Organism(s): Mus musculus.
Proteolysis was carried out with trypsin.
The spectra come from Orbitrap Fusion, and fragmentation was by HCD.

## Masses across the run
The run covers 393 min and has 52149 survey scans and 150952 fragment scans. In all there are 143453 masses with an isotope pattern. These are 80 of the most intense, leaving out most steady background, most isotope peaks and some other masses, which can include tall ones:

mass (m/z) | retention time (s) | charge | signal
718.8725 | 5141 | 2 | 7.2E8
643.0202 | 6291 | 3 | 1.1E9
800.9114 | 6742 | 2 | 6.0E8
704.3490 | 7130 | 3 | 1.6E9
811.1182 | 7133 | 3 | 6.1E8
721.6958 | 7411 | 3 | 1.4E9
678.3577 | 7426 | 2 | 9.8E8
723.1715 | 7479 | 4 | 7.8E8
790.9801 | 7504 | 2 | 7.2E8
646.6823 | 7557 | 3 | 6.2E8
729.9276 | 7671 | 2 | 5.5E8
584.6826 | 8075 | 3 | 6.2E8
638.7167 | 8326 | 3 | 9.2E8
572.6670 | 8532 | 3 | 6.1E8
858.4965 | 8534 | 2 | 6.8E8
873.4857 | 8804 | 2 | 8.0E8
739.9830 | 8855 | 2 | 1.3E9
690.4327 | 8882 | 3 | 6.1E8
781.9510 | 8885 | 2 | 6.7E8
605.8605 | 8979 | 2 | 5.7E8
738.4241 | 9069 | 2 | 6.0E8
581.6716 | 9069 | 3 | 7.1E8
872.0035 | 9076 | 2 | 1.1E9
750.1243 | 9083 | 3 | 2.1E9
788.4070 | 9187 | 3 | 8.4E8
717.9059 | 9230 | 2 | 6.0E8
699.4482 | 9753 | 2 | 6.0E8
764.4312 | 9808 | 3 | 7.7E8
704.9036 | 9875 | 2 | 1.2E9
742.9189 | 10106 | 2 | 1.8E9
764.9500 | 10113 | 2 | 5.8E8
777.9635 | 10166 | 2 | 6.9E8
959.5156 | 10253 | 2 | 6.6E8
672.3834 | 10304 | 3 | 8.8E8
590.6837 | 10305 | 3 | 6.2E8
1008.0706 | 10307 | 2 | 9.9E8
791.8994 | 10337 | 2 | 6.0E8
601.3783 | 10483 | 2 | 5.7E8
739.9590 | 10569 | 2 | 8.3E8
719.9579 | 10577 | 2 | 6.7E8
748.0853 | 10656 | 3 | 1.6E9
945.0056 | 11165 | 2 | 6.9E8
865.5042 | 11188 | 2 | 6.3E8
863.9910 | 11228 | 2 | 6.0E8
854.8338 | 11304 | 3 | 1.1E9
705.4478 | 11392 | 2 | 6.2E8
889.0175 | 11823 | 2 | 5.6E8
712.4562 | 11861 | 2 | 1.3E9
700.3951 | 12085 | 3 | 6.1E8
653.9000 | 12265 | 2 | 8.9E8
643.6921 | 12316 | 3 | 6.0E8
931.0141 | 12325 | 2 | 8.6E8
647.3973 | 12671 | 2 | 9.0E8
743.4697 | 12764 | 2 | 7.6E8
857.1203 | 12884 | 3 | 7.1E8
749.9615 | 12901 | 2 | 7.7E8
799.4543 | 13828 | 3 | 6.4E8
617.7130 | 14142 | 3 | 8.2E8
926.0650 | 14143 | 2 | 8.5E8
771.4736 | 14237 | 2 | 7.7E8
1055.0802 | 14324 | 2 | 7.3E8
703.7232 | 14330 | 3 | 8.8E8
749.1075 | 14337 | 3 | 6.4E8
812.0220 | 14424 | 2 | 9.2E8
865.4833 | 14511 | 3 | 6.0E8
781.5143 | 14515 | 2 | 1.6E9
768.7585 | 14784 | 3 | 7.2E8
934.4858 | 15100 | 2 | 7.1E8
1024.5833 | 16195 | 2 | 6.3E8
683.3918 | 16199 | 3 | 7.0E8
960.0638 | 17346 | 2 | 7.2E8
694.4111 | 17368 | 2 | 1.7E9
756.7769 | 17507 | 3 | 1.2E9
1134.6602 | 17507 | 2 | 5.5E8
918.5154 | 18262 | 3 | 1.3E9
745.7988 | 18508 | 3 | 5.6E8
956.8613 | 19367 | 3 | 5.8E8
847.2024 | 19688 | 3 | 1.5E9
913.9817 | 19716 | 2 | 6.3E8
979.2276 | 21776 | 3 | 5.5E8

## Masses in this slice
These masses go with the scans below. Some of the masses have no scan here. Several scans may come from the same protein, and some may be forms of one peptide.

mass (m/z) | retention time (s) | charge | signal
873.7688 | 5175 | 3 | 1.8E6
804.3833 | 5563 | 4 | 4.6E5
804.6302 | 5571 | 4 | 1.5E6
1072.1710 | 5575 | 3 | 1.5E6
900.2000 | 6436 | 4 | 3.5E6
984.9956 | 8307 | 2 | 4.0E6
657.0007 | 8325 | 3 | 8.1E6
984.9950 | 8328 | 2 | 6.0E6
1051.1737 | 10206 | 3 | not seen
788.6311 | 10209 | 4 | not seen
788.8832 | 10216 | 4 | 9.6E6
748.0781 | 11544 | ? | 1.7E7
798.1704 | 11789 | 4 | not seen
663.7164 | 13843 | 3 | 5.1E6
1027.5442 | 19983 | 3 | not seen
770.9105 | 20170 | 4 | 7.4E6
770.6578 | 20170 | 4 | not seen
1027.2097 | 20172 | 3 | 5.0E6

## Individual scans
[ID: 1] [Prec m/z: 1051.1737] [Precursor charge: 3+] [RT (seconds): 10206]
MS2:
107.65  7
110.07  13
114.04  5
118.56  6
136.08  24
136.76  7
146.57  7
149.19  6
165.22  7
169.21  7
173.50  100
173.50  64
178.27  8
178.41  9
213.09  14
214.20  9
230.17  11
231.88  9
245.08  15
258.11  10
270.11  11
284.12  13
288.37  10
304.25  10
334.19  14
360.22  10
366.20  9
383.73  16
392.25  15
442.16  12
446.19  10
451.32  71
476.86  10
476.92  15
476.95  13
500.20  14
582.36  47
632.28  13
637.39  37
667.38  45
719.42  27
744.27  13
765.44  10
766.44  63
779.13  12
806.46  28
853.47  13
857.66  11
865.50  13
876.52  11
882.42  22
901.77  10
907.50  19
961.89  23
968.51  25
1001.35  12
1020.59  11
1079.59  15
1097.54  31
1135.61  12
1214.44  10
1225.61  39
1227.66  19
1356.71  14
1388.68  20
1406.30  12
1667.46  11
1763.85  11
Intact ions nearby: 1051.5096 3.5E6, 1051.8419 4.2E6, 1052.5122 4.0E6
Peak identities:
451.32  y1 +K[TMTpro]
582.36  y2 +M
719.42  y3 +H
360.22  y3 2+
806.46  y4 +S
907.50  y5 +T
1020.59  y6 +L
1135.61  y7 +D
1763.85  y13
882.42  y13 2+
392.25  b1 +[TMTpro]-S
667.38  b3 +FQ
766.44  b4 +V
853.47  b5 +S
968.51  b6 +D
1097.54  b7 +E
1225.61  b8 +Q
1388.68  b9 +Y
213.09  int PD
245.08  int DE
258.11  int EQ
284.12  int PDA
500.20  int PDATD
110.07  imm(H)
136.08  imm(Y)
Potential peptides:
- [TMTpro]-SFQVSDEQYPDATDEDLTSHMK[TMTpro]	0.99
From: Osteopontin (Spp1, P10923)

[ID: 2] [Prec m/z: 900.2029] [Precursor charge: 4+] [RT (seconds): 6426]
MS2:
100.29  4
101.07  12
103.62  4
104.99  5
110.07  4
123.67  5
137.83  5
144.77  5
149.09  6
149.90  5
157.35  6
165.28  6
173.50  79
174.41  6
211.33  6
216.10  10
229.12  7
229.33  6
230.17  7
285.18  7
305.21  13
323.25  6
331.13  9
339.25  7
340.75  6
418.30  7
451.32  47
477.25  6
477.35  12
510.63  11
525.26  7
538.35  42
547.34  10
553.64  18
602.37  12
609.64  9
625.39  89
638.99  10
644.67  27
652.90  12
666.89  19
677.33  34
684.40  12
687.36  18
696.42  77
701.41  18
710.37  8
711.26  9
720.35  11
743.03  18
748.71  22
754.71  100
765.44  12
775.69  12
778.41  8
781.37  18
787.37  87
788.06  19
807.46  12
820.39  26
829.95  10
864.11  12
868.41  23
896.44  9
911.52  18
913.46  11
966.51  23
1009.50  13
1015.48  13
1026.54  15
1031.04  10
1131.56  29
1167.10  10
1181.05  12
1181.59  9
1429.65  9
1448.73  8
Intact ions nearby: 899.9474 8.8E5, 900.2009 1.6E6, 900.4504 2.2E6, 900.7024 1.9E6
Peak identities:
451.32  y1 +K[TMTpro]
538.35  y2 +S
625.39  y3 +S
696.42  y4 +A
911.52  y6 +SQ
1026.54  y7 +D
418.30  b1 +[TMTpro]-L
547.34  b2 +E
684.40  b3 +H
602.37  b5 2+ +SK[TMTpro]
666.89  b6 2+ +E
638.99  b11 3+
1015.48  b12 2+ +D
677.33  b12 3+
787.37  b15 3+ +QSD
820.39  b16 3+ +V
896.44  b18 3+ +ID
807.46  y5-NH3
701.41  b7-H3PO4 2+
765.44  b8-H3PO4 2+
829.95  b9-H3PO4 2+
913.46  b10-H2O 2+
966.51  b12-H3PO4 2+
1131.56  b15-H3PO4 2+
216.10  int QS
229.12  int ID
331.13  int DQS
101.07  imm(Q)
110.07  imm(H)
305.21  cleaved tag
Potential peptides:
- [TMTpro]-LEHSK[TMTpro]ES[Phospho]QESADQSDVIDSQASSK[TMTpro]	0.95
From: Osteopontin (Spp1, P10923)

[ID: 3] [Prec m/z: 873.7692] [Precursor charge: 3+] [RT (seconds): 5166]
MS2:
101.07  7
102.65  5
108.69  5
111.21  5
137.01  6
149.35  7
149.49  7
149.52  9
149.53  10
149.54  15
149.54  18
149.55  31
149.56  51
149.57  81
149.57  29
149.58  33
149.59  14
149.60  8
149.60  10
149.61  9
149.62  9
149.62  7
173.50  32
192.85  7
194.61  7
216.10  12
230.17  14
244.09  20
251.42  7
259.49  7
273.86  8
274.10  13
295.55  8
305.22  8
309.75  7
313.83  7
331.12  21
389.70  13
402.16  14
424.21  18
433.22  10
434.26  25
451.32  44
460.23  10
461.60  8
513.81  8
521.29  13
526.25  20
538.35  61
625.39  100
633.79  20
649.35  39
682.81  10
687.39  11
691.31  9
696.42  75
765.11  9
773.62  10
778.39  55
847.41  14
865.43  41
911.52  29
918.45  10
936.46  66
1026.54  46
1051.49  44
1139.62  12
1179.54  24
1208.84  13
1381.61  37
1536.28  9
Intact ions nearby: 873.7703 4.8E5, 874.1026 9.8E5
Compared with scan 2, the neutral mass is about 978.50 Da lighter. The peaks in common include that scan's y1, y2, y3, y4, y6 and y7.
Peak identities:
451.32  y1 +K[TMTpro]
538.35  y2 +S
625.39  y3 +S
696.42  y4 +A
911.52  y6 +SQ
1026.54  y7 +D
1139.62  y8 +I
434.26  b1 +[TMTpro]-E
521.29  b2 +S
649.35  b3 +Q
778.39  b4 +E
865.43  b5 +S
936.46  b6 +A
1051.49  b7 +D
1179.54  b8 +Q
1381.61  b10 +SD
847.41  b5-H2O
918.45  b6-H2O
216.10  int SQ
244.09  int DQ
274.10  int SAD
331.12  int DQS
402.16  int SADQ
101.07  imm(Q)
305.22  cleaved tag
Potential peptides:
- [TMTpro]-ESQESADQSDVIDSQASSK[TMTpro]	0.99
From: Osteopontin (Spp1, P10923)

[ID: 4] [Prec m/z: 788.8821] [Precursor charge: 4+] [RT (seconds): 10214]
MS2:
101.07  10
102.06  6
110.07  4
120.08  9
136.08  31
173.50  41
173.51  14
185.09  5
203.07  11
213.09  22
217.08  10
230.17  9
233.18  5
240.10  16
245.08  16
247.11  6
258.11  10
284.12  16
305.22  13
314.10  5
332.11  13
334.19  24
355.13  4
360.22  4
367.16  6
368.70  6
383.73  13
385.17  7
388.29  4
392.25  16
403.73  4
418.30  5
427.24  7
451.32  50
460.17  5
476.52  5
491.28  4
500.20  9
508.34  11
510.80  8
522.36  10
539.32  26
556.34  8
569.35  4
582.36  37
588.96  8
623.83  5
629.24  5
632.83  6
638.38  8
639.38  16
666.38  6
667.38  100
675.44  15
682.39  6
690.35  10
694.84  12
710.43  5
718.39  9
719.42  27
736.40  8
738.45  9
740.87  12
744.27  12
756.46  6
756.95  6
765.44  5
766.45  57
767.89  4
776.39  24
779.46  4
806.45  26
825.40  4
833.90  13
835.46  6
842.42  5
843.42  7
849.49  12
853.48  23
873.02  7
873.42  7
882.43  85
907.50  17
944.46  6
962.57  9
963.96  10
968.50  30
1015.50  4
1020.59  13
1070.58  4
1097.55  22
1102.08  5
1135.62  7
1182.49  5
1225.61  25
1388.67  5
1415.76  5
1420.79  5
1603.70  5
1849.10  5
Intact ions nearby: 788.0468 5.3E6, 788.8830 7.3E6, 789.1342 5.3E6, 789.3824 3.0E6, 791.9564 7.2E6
Peak identities:
451.32  y1 +K[TMTpro]
582.36  y2 +M
719.42  y3 +H
360.22  y3 2+
806.45  y4 +S
403.73  y4 2+
907.50  y5 +T
1020.59  y6 +L
510.80  y6 2+
1135.62  y7 +D
632.83  y8 2+ +E
690.35  y9 2+ +D
740.87  y10 2+ +T
776.39  y11 2+ +A
833.90  y12 2+ +D
882.43  y13 2+ +P
963.96  y14 2+ +Y
392.25  b1 +[TMTpro]-S
539.32  b2 +F
667.38  b3 +Q
766.45  b4 +V
853.48  b5 +S
968.50  b6 +D
1097.55  b7 +E
1225.61  b8 +Q
1388.67  b9 +Y
623.83  y8-H2O 2+
873.42  y13-H2O 2+
835.46  b5-H2O
639.38  a3
738.45  a4
185.09  int PD-CO
203.07  int SD
213.09  int PD
217.08  int TD
240.10  int EQ-H2O
245.08  int DE
258.11  int EQ
284.12  int PDA
314.10  int SDE-H2O
332.11  int SDE
385.17  int PDAT
460.17  int SDEQ
500.20  int PDATD
629.24  int PDATDE
101.07  imm(Q)
102.06  imm(E)
110.07  imm(H)
120.08  imm(F)
136.08  imm(Y)
305.22  cleaved tag
Potential peptides:
- [TMTpro]-SFQVSDEQYPDATDEDLTSHMK[TMTpro] as its M+1 isotope	0.99
From: Osteopontin (Spp1, P10923)

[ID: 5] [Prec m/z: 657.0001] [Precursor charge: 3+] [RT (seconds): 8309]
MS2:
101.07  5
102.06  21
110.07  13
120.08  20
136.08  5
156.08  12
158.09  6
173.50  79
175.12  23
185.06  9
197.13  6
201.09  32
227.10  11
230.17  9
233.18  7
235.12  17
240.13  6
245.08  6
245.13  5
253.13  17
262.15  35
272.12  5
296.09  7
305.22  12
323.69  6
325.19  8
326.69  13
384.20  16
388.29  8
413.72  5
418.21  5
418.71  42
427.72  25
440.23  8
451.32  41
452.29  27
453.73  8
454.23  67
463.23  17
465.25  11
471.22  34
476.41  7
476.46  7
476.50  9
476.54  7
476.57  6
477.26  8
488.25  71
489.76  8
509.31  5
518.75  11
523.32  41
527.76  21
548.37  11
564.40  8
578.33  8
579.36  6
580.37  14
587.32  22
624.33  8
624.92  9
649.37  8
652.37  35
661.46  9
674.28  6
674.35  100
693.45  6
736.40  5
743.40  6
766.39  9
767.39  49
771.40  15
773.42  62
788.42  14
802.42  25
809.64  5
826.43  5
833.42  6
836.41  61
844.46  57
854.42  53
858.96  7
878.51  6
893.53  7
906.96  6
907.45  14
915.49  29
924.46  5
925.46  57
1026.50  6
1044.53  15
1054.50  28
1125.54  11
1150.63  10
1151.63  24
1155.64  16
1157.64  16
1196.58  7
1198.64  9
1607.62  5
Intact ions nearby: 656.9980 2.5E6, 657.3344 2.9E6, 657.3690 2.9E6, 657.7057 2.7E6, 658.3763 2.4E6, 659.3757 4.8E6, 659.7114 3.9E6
Peak identities:
175.12  y1 +R
262.15  y2 +S
488.25  y4 +PE
587.32  y5 +V
674.35  y6 +S
773.42  y7 +V
844.46  y8 +A
915.49  y9 +A
1044.53  y10 +E
452.29  b1 +[TMTpro]-F
523.32  b2 +A
652.37  b3 +E
767.39  b4 +D
854.42  b5 +S
925.46  b6 +A
1054.50  b7 +E
1125.54  b8 +A
1196.58  b9 +A
158.09  y1-NH3
245.13  y2-NH3
471.22  y4-NH3
836.41  b5-H2O
907.45  b6-H2O
826.43  a5
1026.50  a7
197.13  int VP
201.09  int AE
227.10  int PE
245.08  int ED
272.12  int AEA
102.06  imm(E)
120.08  imm(F)
305.22  cleaved tag
Potential peptides:
- [TMTpro]-FAEDSAEAAVSVPESR	0.99
From: UPF0688 protein C1orf174 homolog (Q80WR5)
Probable co-eluting peptide: [TMTpro]-C[Carbamidomethyl]IASNQVEALEK[TMTpro], 3+, precursor 657.37. Ions: y1 451.32, b2 578.33, y2 580.37, b3 649.37, y3 693.45, b4 736.40, y5 893.53

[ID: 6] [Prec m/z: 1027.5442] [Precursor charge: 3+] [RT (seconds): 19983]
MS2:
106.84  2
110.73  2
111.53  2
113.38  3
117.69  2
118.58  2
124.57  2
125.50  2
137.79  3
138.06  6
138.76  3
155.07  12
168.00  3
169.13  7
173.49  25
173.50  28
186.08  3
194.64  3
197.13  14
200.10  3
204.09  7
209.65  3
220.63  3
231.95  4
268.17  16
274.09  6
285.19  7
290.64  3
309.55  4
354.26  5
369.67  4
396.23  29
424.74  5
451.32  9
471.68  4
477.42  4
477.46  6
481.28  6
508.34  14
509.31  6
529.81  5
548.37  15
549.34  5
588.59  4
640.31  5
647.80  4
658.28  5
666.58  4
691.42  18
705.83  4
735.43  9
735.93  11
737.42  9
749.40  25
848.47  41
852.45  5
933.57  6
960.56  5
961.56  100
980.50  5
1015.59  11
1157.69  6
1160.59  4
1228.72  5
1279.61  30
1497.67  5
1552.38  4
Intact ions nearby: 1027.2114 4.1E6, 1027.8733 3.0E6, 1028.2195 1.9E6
Peak identities:
451.32  y1 +K[TMTpro]
508.34  y2 +G
737.42  y4 +NN[Deamidated]
852.45  y5 +D
980.50  y6 +Q
1279.61  y9 +PSD
640.31  y9 2+
705.83  y10 2+ +M
749.40  b4
848.47  b5 +V
961.56  b6 +I
1157.69  b8 +PV
1228.72  b9 +A
933.57  a6
169.13  int PV-CO
197.13  int PV
200.10  int AQ
268.17  int PVA
396.23  int PVAQ
509.31  int PVAQL
Potential peptides:
- [TMTpro]-ESLDVIPVAQLLSMPSDQDNN[Deamidated]GK[TMTpro] as its M+1 isotope	0.80
- [TMTpro]-ESLDVIPVAQLLSMPSDQDN[Deamidated]NGK[TMTpro] as its M+1 isotope	0.05
From: Osteopontin (Spp1, P10923)

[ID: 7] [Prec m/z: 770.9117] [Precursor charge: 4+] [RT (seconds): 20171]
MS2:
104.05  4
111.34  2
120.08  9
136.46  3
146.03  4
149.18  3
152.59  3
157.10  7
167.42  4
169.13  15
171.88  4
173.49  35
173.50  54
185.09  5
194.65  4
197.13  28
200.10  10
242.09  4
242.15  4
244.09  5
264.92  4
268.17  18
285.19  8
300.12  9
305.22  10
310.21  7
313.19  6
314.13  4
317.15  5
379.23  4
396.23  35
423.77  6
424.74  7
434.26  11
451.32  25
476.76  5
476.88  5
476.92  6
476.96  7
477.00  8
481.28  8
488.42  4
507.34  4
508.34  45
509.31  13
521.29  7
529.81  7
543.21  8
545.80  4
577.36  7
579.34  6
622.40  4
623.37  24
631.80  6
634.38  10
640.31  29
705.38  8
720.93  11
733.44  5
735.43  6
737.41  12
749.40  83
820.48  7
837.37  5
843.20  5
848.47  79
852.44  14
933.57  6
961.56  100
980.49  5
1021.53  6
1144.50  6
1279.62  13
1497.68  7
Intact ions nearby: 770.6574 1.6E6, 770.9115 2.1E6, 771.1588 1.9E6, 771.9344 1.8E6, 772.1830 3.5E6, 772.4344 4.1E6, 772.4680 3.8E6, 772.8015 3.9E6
Peak identities:
451.32  y1 +K[TMTpro]
508.34  y2 +G
623.37  y3 +N[Deamidated]
737.41  y4 +N
852.44  y5 +D
1279.62  y9
640.31  y9 2+
1497.68  y11 +SM
434.26  b1 +[TMTpro]-E
521.29  b2 +S
634.38  b3 +L
749.40  b4 +D
848.47  b5 +V
961.56  b6 +I
631.80  y9-NH3 2+
820.48  a5
933.57  a6
157.10  int PS-CO
169.13  int PV-CO
185.09  int PS
197.13  int PV
200.10  int AQ
242.15  int QL
244.09  int DQ
268.17  int PVA
300.12  int PSD
310.21  int VIP
313.19  int AQL
396.23  int PVAQ
509.31  int PVAQL
543.21  int PSDQD
622.40  int PVAQLL
104.05  imm(M)
305.22  cleaved tag
Potential peptides:
- [TMTpro]-ESLDVIPVAQLLSMPSDQDNN[Deamidated]GK[TMTpro] as its M+1 isotope	0.90
From: Osteopontin (Spp1, P10923)

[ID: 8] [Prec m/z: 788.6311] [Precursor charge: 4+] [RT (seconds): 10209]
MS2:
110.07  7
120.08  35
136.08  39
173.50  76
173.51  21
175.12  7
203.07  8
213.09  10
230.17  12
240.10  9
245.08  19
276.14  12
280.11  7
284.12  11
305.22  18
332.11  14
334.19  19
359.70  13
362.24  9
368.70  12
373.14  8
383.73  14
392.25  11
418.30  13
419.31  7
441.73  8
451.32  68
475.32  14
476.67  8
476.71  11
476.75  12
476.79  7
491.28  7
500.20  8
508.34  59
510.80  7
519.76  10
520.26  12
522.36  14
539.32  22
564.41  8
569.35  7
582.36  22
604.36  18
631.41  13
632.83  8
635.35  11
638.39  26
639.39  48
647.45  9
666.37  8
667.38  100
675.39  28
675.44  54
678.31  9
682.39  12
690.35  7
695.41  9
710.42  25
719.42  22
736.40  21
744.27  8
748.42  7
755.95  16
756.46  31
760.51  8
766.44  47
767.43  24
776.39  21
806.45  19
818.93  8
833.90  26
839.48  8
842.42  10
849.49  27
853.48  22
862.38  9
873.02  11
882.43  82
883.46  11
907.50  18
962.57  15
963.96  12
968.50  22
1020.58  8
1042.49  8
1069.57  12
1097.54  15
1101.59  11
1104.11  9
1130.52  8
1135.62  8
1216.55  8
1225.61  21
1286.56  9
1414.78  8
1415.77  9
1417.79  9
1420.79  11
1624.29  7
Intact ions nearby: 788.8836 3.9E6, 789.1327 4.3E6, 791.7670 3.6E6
The same neutral mass as scan 1, in a different charge state and at about the same time. Recurring here: that scan's y1, y2, y3, y4, y5, y6, y7 and y13 2+.
Peak identities:
451.32  y1 +K[TMTpro]
582.36  y2 +M
719.42  y3 +H
806.45  y4 +S
907.50  y5 +T
1020.58  y6 +L
510.80  y6 2+
1135.62  y7 +D
632.83  y8 2+ +E
690.35  y9 2+ +D
776.39  y11 2+ +AT
833.90  y12 2+ +D
882.43  y13 2+ +P
963.96  y14 2+ +Y
392.25  b1 +[TMTpro]-S
539.32  b2 +F
667.38  b3 +Q
766.44  b4 +V
853.48  b5 +S
968.50  b6 +D
1097.54  b7 +E
1225.61  b8 +Q
639.39  a3
203.07  int SD
213.09  int PD
245.08  int DE
276.14  int FQ
284.12  int PDA
332.11  int SDE
373.14  int DEQ
500.20  int PDATD
110.07  imm(H)
120.08  imm(F)
136.08  imm(Y)
305.22  cleaved tag
Potential peptides:
- [TMTpro]-SFQVSDEQYPDATDEDLTSHMK[TMTpro]	0.99
From: Osteopontin (Spp1, P10923)

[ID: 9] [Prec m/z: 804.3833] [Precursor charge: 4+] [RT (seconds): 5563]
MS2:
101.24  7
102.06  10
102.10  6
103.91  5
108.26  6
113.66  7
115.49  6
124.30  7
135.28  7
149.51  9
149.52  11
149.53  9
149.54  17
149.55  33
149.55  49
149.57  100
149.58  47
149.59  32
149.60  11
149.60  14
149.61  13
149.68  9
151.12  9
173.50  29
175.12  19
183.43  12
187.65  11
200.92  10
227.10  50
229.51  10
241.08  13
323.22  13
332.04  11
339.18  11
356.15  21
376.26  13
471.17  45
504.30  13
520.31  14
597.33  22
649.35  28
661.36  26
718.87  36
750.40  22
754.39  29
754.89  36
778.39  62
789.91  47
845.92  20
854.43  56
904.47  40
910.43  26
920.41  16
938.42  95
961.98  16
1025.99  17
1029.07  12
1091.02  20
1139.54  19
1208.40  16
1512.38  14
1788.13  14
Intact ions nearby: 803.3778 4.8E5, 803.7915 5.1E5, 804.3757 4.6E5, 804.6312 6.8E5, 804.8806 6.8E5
Peak identities:
175.12  y1 +R
504.30  y6 2+
597.33  y8 2+ +GE
661.36  y9 2+ +Q
718.87  y10 2+ +D
754.39  y11 2+ +A
789.91  y12 2+ +A
854.43  y13 2+ +E
1025.99  y16 2+ +EDV
376.26  b1 +[TMTpro]-A
520.31  b3 +GS
649.35  b4 +E
778.39  b5 +E
938.42  b6 +C[Carbamidomethyl]
845.92  y13-NH3 2+
920.41  b6-H2O
750.40  a5
910.43  a6
356.15  int PEE
471.17  int PEED
102.06  imm(E)
754.89  y11 2+ M+1
Potential peptides:
- [TMTpro]-AGSEEC[Carbamidomethyl]PEEDVEAADQGEEGDVK[TMTpro]R	0.99
From: Lysine-specific demethylase 4A (Kdm4a, Q8BW72)

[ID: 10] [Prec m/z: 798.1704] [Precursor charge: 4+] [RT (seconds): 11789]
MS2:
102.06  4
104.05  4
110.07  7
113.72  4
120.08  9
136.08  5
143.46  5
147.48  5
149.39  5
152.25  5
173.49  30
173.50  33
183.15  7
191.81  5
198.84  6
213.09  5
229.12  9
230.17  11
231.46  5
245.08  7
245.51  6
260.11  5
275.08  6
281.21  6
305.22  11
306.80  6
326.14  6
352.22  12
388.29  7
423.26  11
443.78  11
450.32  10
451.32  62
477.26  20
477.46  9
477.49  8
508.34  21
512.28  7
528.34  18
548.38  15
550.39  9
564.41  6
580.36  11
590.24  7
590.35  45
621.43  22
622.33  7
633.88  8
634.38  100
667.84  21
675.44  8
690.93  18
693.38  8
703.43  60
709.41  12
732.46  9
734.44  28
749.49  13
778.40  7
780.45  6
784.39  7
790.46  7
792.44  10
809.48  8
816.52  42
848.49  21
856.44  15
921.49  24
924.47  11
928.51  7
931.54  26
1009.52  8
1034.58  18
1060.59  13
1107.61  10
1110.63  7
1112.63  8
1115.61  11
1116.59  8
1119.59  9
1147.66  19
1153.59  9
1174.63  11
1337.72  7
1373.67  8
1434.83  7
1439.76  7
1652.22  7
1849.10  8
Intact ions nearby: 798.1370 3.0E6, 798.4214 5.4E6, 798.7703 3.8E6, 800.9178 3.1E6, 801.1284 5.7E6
Peak identities:
451.32  y1 +K[TMTpro]
508.34  y2 +G
528.34  y4 2+ +K[TMTpro]D
634.38  y6 2+ +PD
423.26  y6 3+
690.93  y7 2+ +L
734.44  y8 2+ +S
848.49  y10 2+ +VE
928.51  y11 2+ +C[Carbamidomethyl]
477.26  b2 +[TMTpro]-GD
590.35  b3 +I
703.43  b4 +L
816.52  b5 +L
931.54  b6 +D
1060.59  b7 +E
1174.63  b8 +N
790.46  y9-NH3 2+
675.44  a4
213.09  int PD
229.12  int DI
245.08  int DE
260.11  int C[Carbamidomethyl]V
275.08  int NC[Carbamidomethyl]
102.06  imm(E)
305.22  cleaved tag
Potential peptides:
- [TMTpro]-GDILLDENC[Carbamidomethyl]C[Carbamidomethyl]VESLPDK[TMTpro]DGK[TMTpro]	0.99
From: Switch-associated protein 70 (Swap70, Q6A028)

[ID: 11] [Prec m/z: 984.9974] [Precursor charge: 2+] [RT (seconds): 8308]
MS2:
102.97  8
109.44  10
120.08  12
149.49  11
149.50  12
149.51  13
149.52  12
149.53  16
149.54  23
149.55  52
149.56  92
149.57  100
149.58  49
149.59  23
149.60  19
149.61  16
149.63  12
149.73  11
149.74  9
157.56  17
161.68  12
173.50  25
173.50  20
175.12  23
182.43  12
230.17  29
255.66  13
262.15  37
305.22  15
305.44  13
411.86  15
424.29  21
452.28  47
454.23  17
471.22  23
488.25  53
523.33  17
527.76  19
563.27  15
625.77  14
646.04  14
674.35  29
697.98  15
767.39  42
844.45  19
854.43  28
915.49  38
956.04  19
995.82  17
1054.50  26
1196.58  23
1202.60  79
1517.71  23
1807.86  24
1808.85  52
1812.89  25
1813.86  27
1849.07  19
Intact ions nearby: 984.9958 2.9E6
Same neutral mass as scan 5, in a different charge state and at about the same time. Shared peaks include that scan's b7, b9, y1, y2, y4, y6, y8 and y9.
Peak identities:
175.12  y1 +R
262.15  y2 +S
488.25  y4 +PE
674.35  y6 +SV
844.45  y8 +AV
915.49  y9 +A
1202.60  y12 +SAE
1517.71  y15 +AED
452.28  b1 +[TMTpro]-F
523.33  b2 +A
767.39  b4 +ED
854.43  b5 +S
1054.50  b7 +AE
1196.58  b9 +AA
471.22  y4-NH3
424.29  a1
120.08  imm(F)
305.22  cleaved tag
Potential peptides:
- [TMTpro]-FAEDSAEAAVSVPESR	0.99
From: UPF0688 protein C1orf174 homolog (Q80WR5)

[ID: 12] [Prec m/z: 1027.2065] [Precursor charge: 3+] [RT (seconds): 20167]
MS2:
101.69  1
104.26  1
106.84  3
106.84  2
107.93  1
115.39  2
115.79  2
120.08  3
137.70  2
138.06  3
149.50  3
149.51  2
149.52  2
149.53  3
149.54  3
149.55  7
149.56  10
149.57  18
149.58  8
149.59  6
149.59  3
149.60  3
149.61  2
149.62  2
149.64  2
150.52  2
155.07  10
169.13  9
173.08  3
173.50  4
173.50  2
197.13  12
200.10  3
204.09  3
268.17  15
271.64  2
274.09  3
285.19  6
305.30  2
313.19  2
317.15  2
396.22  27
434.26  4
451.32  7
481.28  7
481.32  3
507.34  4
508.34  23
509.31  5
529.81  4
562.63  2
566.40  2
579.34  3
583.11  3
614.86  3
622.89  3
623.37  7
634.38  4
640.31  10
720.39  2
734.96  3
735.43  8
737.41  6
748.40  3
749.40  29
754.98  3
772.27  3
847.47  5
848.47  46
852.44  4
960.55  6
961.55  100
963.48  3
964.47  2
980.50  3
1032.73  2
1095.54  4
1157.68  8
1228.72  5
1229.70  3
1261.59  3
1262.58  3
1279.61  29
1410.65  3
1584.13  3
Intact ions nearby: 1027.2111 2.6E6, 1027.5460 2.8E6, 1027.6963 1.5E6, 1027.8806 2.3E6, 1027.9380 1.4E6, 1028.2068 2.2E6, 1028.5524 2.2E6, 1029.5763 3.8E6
Peak identities:
451.32  y1 +K[TMTpro]
508.34  y2 +G
623.37  y3 +N[Deamidated]
737.41  y4 +N
852.44  y5 +D
980.50  y6 +Q
1095.54  y7 +D
1279.61  y9 +PS
640.31  y9 2+
1410.65  y10 +M
434.26  b1 +[TMTpro]-E
634.38  b3 +SL
749.40  b4 +D
848.47  b5 +V
961.55  b6 +I
1157.68  b8 +PV
1228.72  b9 +A
720.39  y4-NH3
963.48  y6-NH3
1261.59  y9-H2O
1262.58  y9-NH3
169.13  int PV-CO
197.13  int PV
200.10  int AQ
268.17  int PVA
313.19  int AQL
396.22  int PVAQ
509.31  int PVAQL
Potential peptides:
- [TMTpro]-ESLDVIPVAQLLSMPSDQDNN[Deamidated]GK[TMTpro]	0.99
From: Osteopontin (Spp1, P10923)

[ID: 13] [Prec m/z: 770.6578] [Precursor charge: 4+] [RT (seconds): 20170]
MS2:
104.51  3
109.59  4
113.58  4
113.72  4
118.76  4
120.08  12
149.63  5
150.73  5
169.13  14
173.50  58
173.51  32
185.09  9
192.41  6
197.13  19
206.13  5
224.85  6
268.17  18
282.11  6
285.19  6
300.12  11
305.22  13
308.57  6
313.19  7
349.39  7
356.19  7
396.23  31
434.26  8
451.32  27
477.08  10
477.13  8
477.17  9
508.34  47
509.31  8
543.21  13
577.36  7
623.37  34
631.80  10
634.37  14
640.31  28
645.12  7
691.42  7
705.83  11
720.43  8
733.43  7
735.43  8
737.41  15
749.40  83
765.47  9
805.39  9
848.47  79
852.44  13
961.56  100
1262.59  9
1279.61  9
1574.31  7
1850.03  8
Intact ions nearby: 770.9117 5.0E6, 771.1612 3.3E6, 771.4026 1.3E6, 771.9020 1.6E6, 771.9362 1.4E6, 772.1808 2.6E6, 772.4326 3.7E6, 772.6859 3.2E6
Same neutral mass as scan 12, at another charge and at about the same time. Shared peaks include that scan's b6, y1, y2, y3, y4, y5, y9 and y9 2+.
Peak identities:
451.32  y1 +K[TMTpro]
508.34  y2 +G
623.37  y3 +N[Deamidated]
737.41  y4 +N
852.44  y5 +D
1279.61  y9
640.31  y9 2+
705.83  y10 2+ +M
434.26  b1 +[TMTpro]-E
634.37  b3 +SL
749.40  b4 +D
848.47  b5 +V
961.56  b6 +I
1262.59  y9-NH3
631.80  y9-NH3 2+
169.13  int PV-CO
185.09  int PS
197.13  int PV
268.17  int PVA
282.11  int PSD-H2O
300.12  int PSD
313.19  int AQL
396.23  int PVAQ
509.31  int PVAQL
543.21  int PSDQD
305.22  cleaved tag
Potential peptides:
- [TMTpro]-ESLDVIPVAQLLSMPSDQDNN[Deamidated]GK[TMTpro]	0.99
From: Osteopontin (Spp1, P10923)

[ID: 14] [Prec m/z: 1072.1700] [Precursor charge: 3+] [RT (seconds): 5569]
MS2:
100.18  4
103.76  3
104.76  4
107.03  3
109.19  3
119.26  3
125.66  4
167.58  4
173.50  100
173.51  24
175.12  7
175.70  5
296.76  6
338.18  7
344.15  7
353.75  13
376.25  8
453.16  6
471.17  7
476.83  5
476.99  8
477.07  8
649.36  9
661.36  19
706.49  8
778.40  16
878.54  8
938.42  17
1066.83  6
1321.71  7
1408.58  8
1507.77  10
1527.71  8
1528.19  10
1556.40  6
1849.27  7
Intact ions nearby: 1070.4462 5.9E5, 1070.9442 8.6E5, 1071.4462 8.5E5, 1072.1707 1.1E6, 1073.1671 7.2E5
Same neutral mass as scan 9, in a different charge state and at about the same time. Shared peaks include scan 9's b1, b4, b5, b6, y1 and y9 2+.
Peak identities:
175.12  y1 +R
706.49  y3 +VK[TMTpro]
353.75  y3 2+
878.54  y5 +GD
1321.71  y9
661.36  y9 2+
1507.77  y11 +AD
376.25  b1 +[TMTpro]-A
649.36  b4 +GSE
778.40  b5 +E
938.42  b6 +C[Carbamidomethyl]
1408.58  b10
344.15  int EDV
471.17  int PEED
Potential peptides:
- [TMTpro]-AGSEEC[Carbamidomethyl]PEEDVEAADQGEEGDVK[TMTpro]R	0.90
From: Lysine-specific demethylase 4A (Kdm4a, Q8BW72)

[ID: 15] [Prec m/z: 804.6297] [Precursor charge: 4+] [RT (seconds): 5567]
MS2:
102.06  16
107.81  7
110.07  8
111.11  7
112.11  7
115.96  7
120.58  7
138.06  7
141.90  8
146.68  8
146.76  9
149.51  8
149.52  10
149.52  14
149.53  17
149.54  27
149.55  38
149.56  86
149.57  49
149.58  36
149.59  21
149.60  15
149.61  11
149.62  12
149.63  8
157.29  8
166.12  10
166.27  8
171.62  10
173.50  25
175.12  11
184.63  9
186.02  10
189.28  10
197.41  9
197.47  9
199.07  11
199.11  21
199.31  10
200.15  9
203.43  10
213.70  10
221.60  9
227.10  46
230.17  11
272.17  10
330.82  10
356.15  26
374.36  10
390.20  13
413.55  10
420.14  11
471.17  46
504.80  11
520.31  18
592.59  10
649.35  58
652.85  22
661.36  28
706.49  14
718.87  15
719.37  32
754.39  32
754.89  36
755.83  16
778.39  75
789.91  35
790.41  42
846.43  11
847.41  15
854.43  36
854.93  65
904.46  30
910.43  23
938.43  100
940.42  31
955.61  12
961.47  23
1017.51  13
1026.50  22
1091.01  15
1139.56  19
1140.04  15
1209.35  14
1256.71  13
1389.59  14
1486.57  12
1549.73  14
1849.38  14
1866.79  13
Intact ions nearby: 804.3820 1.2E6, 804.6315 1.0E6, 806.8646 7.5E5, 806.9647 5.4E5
Peak identities:
175.12  y1 +R
706.49  y3 +VK[TMTpro]
661.36  y9 2+
718.87  y10 2+ +D
754.39  y11 2+ +A
789.91  y12 2+ +A
854.43  y13 2+ +E
961.47  y15 2+ +DV
520.31  b3 +[TMTpro]-AGS
649.35  b4 +E
778.39  b5 +E
938.43  b6 +C[Carbamidomethyl]
652.85  y9-NH3 2+
910.43  a6
356.15  int PEE
471.17  int PEED
102.06  imm(E)
719.37  y10 2+ M+1
754.89  y11 2+ M+1
790.41  y12 2+ M+1
854.93  y13 2+ M+1
Potential peptides:
- [TMTpro]-AGSEEC[Carbamidomethyl]PEEDVEAADQGEEGDVK[TMTpro]R as its M+1 isotope	0.99
From: Lysine-specific demethylase 4A (Kdm4a, Q8BW72)

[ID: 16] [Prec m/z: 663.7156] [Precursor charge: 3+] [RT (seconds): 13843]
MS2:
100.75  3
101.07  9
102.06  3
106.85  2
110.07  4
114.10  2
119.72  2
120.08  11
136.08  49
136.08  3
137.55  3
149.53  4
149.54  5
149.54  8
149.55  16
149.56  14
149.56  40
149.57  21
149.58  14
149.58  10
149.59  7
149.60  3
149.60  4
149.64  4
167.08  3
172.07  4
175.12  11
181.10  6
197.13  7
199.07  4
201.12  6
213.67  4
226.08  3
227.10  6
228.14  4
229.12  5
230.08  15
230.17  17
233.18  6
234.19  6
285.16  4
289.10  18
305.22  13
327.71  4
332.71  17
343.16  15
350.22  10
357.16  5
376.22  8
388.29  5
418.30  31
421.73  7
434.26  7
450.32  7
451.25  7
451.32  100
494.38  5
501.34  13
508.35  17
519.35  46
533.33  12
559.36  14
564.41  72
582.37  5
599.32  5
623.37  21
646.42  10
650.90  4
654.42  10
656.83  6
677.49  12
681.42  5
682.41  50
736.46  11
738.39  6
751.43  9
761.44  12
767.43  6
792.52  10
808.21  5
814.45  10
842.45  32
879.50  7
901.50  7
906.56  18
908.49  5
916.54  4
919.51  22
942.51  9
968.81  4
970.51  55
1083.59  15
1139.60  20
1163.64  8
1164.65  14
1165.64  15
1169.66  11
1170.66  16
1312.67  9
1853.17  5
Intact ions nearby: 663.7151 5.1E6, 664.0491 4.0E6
Peak identities:
451.32  y1 +K[TMTpro]
564.41  y2 +I
677.49  y3 +I
792.52  y4 +D
906.56  y5 +N
418.30  b1 +[TMTpro]-L
519.35  b2 +T
682.41  b3 +Y
842.45  b4 +C[Carbamidomethyl]
970.51  b5 +Q
1083.59  b6 +I
1312.67  b8 +ND
501.34  b2-H2O
654.42  a3
814.45  a4
942.51  a5
201.12  int DI-CO
228.14  int IN
229.12  int DI
230.08  int ND
289.10  int C[Carbamidomethyl]Q
343.16  int IND
101.07  imm(Q)
136.08  imm(Y)
305.22  cleaved tag
Potential peptides:
- [TMTpro]-LTYC[Carbamidomethyl]QINDIIK[TMTpro]	0.99
From: SKA complex subunit 1 (Ska1, Q9CPV1)

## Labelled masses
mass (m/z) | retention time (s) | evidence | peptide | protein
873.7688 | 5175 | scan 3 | [TMTpro]-ESQESADQSDVIDSQASSK[TMTpro] | Spp1
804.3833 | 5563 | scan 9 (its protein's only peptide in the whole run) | [TMTpro]-AGSEEC[Carbamidomethyl]PEEDVEAADQGEEGDVK[TMTpro]R | Kdm4a (rests on one peptide)
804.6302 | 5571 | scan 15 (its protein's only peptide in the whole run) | [TMTpro]-AGSEEC[Carbamidomethyl]PEEDVEAADQGEEGDVK[TMTpro]R as its M+1 isotope | Kdm4a (rests on one peptide)
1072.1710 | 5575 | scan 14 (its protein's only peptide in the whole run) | [TMTpro]-AGSEEC[Carbamidomethyl]PEEDVEAADQGEEGDVK[TMTpro]R | Kdm4a (rests on one peptide)
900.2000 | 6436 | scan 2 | [TMTpro]-LEHSK[TMTpro]ES[Phospho]QESADQSDVIDSQASSK[TMTpro] | Spp1
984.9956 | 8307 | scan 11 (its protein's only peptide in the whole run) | [TMTpro]-FAEDSAEAAVSVPESR | UPF0688 protein C1orf174 homolog (Q80WR5) (rests on one peptide)
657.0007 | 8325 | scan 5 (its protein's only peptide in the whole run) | [TMTpro]-FAEDSAEAAVSVPESR | UPF0688 protein C1orf174 homolog (Q80WR5) (rests on one peptide)
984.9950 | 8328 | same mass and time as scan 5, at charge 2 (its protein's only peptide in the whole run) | [TMTpro]-FAEDSAEAAVSVPESR | UPF0688 protein C1orf174 homolog (Q80WR5) (rests on one peptide)
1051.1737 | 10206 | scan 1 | [TMTpro]-SFQVSDEQYPDATDEDLTSHMK[TMTpro] | Spp1
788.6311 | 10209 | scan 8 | [TMTpro]-SFQVSDEQYPDATDEDLTSHMK[TMTpro] | Spp1
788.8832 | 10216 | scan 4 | [TMTpro]-SFQVSDEQYPDATDEDLTSHMK[TMTpro] as its M+1 isotope | Spp1
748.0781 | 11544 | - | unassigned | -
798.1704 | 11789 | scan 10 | [TMTpro]-GDILLDENC[Carbamidomethyl]C[Carbamidomethyl]VESLPDK[TMTpro]DGK[TMTpro] | Swap70
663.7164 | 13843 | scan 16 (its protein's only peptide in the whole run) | [TMTpro]-LTYC[Carbamidomethyl]QINDIIK[TMTpro] | Ska1 (rests on one peptide)
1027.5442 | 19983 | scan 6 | [TMTpro]-ESLDVIPVAQLLSMPSDQDNN[Deamidated]GK[TMTpro] as its M+1 isotope (uncertain) | Spp1
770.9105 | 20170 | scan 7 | [TMTpro]-ESLDVIPVAQLLSMPSDQDNN[Deamidated]GK[TMTpro] as its M+1 isotope | Spp1
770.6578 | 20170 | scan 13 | [TMTpro]-ESLDVIPVAQLLSMPSDQDNN[Deamidated]GK[TMTpro] | Spp1
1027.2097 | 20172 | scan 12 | [TMTpro]-ESLDVIPVAQLLSMPSDQDNN[Deamidated]GK[TMTpro] | Spp1

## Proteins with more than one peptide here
- Scans 1, 2, 3, 4, 6, 7, 8, 12 and 13: 4 peptides of Osteopontin (Spp1, P10923). These scans cover residues 158-179, 185-207 and 225-248 of its 294 residues.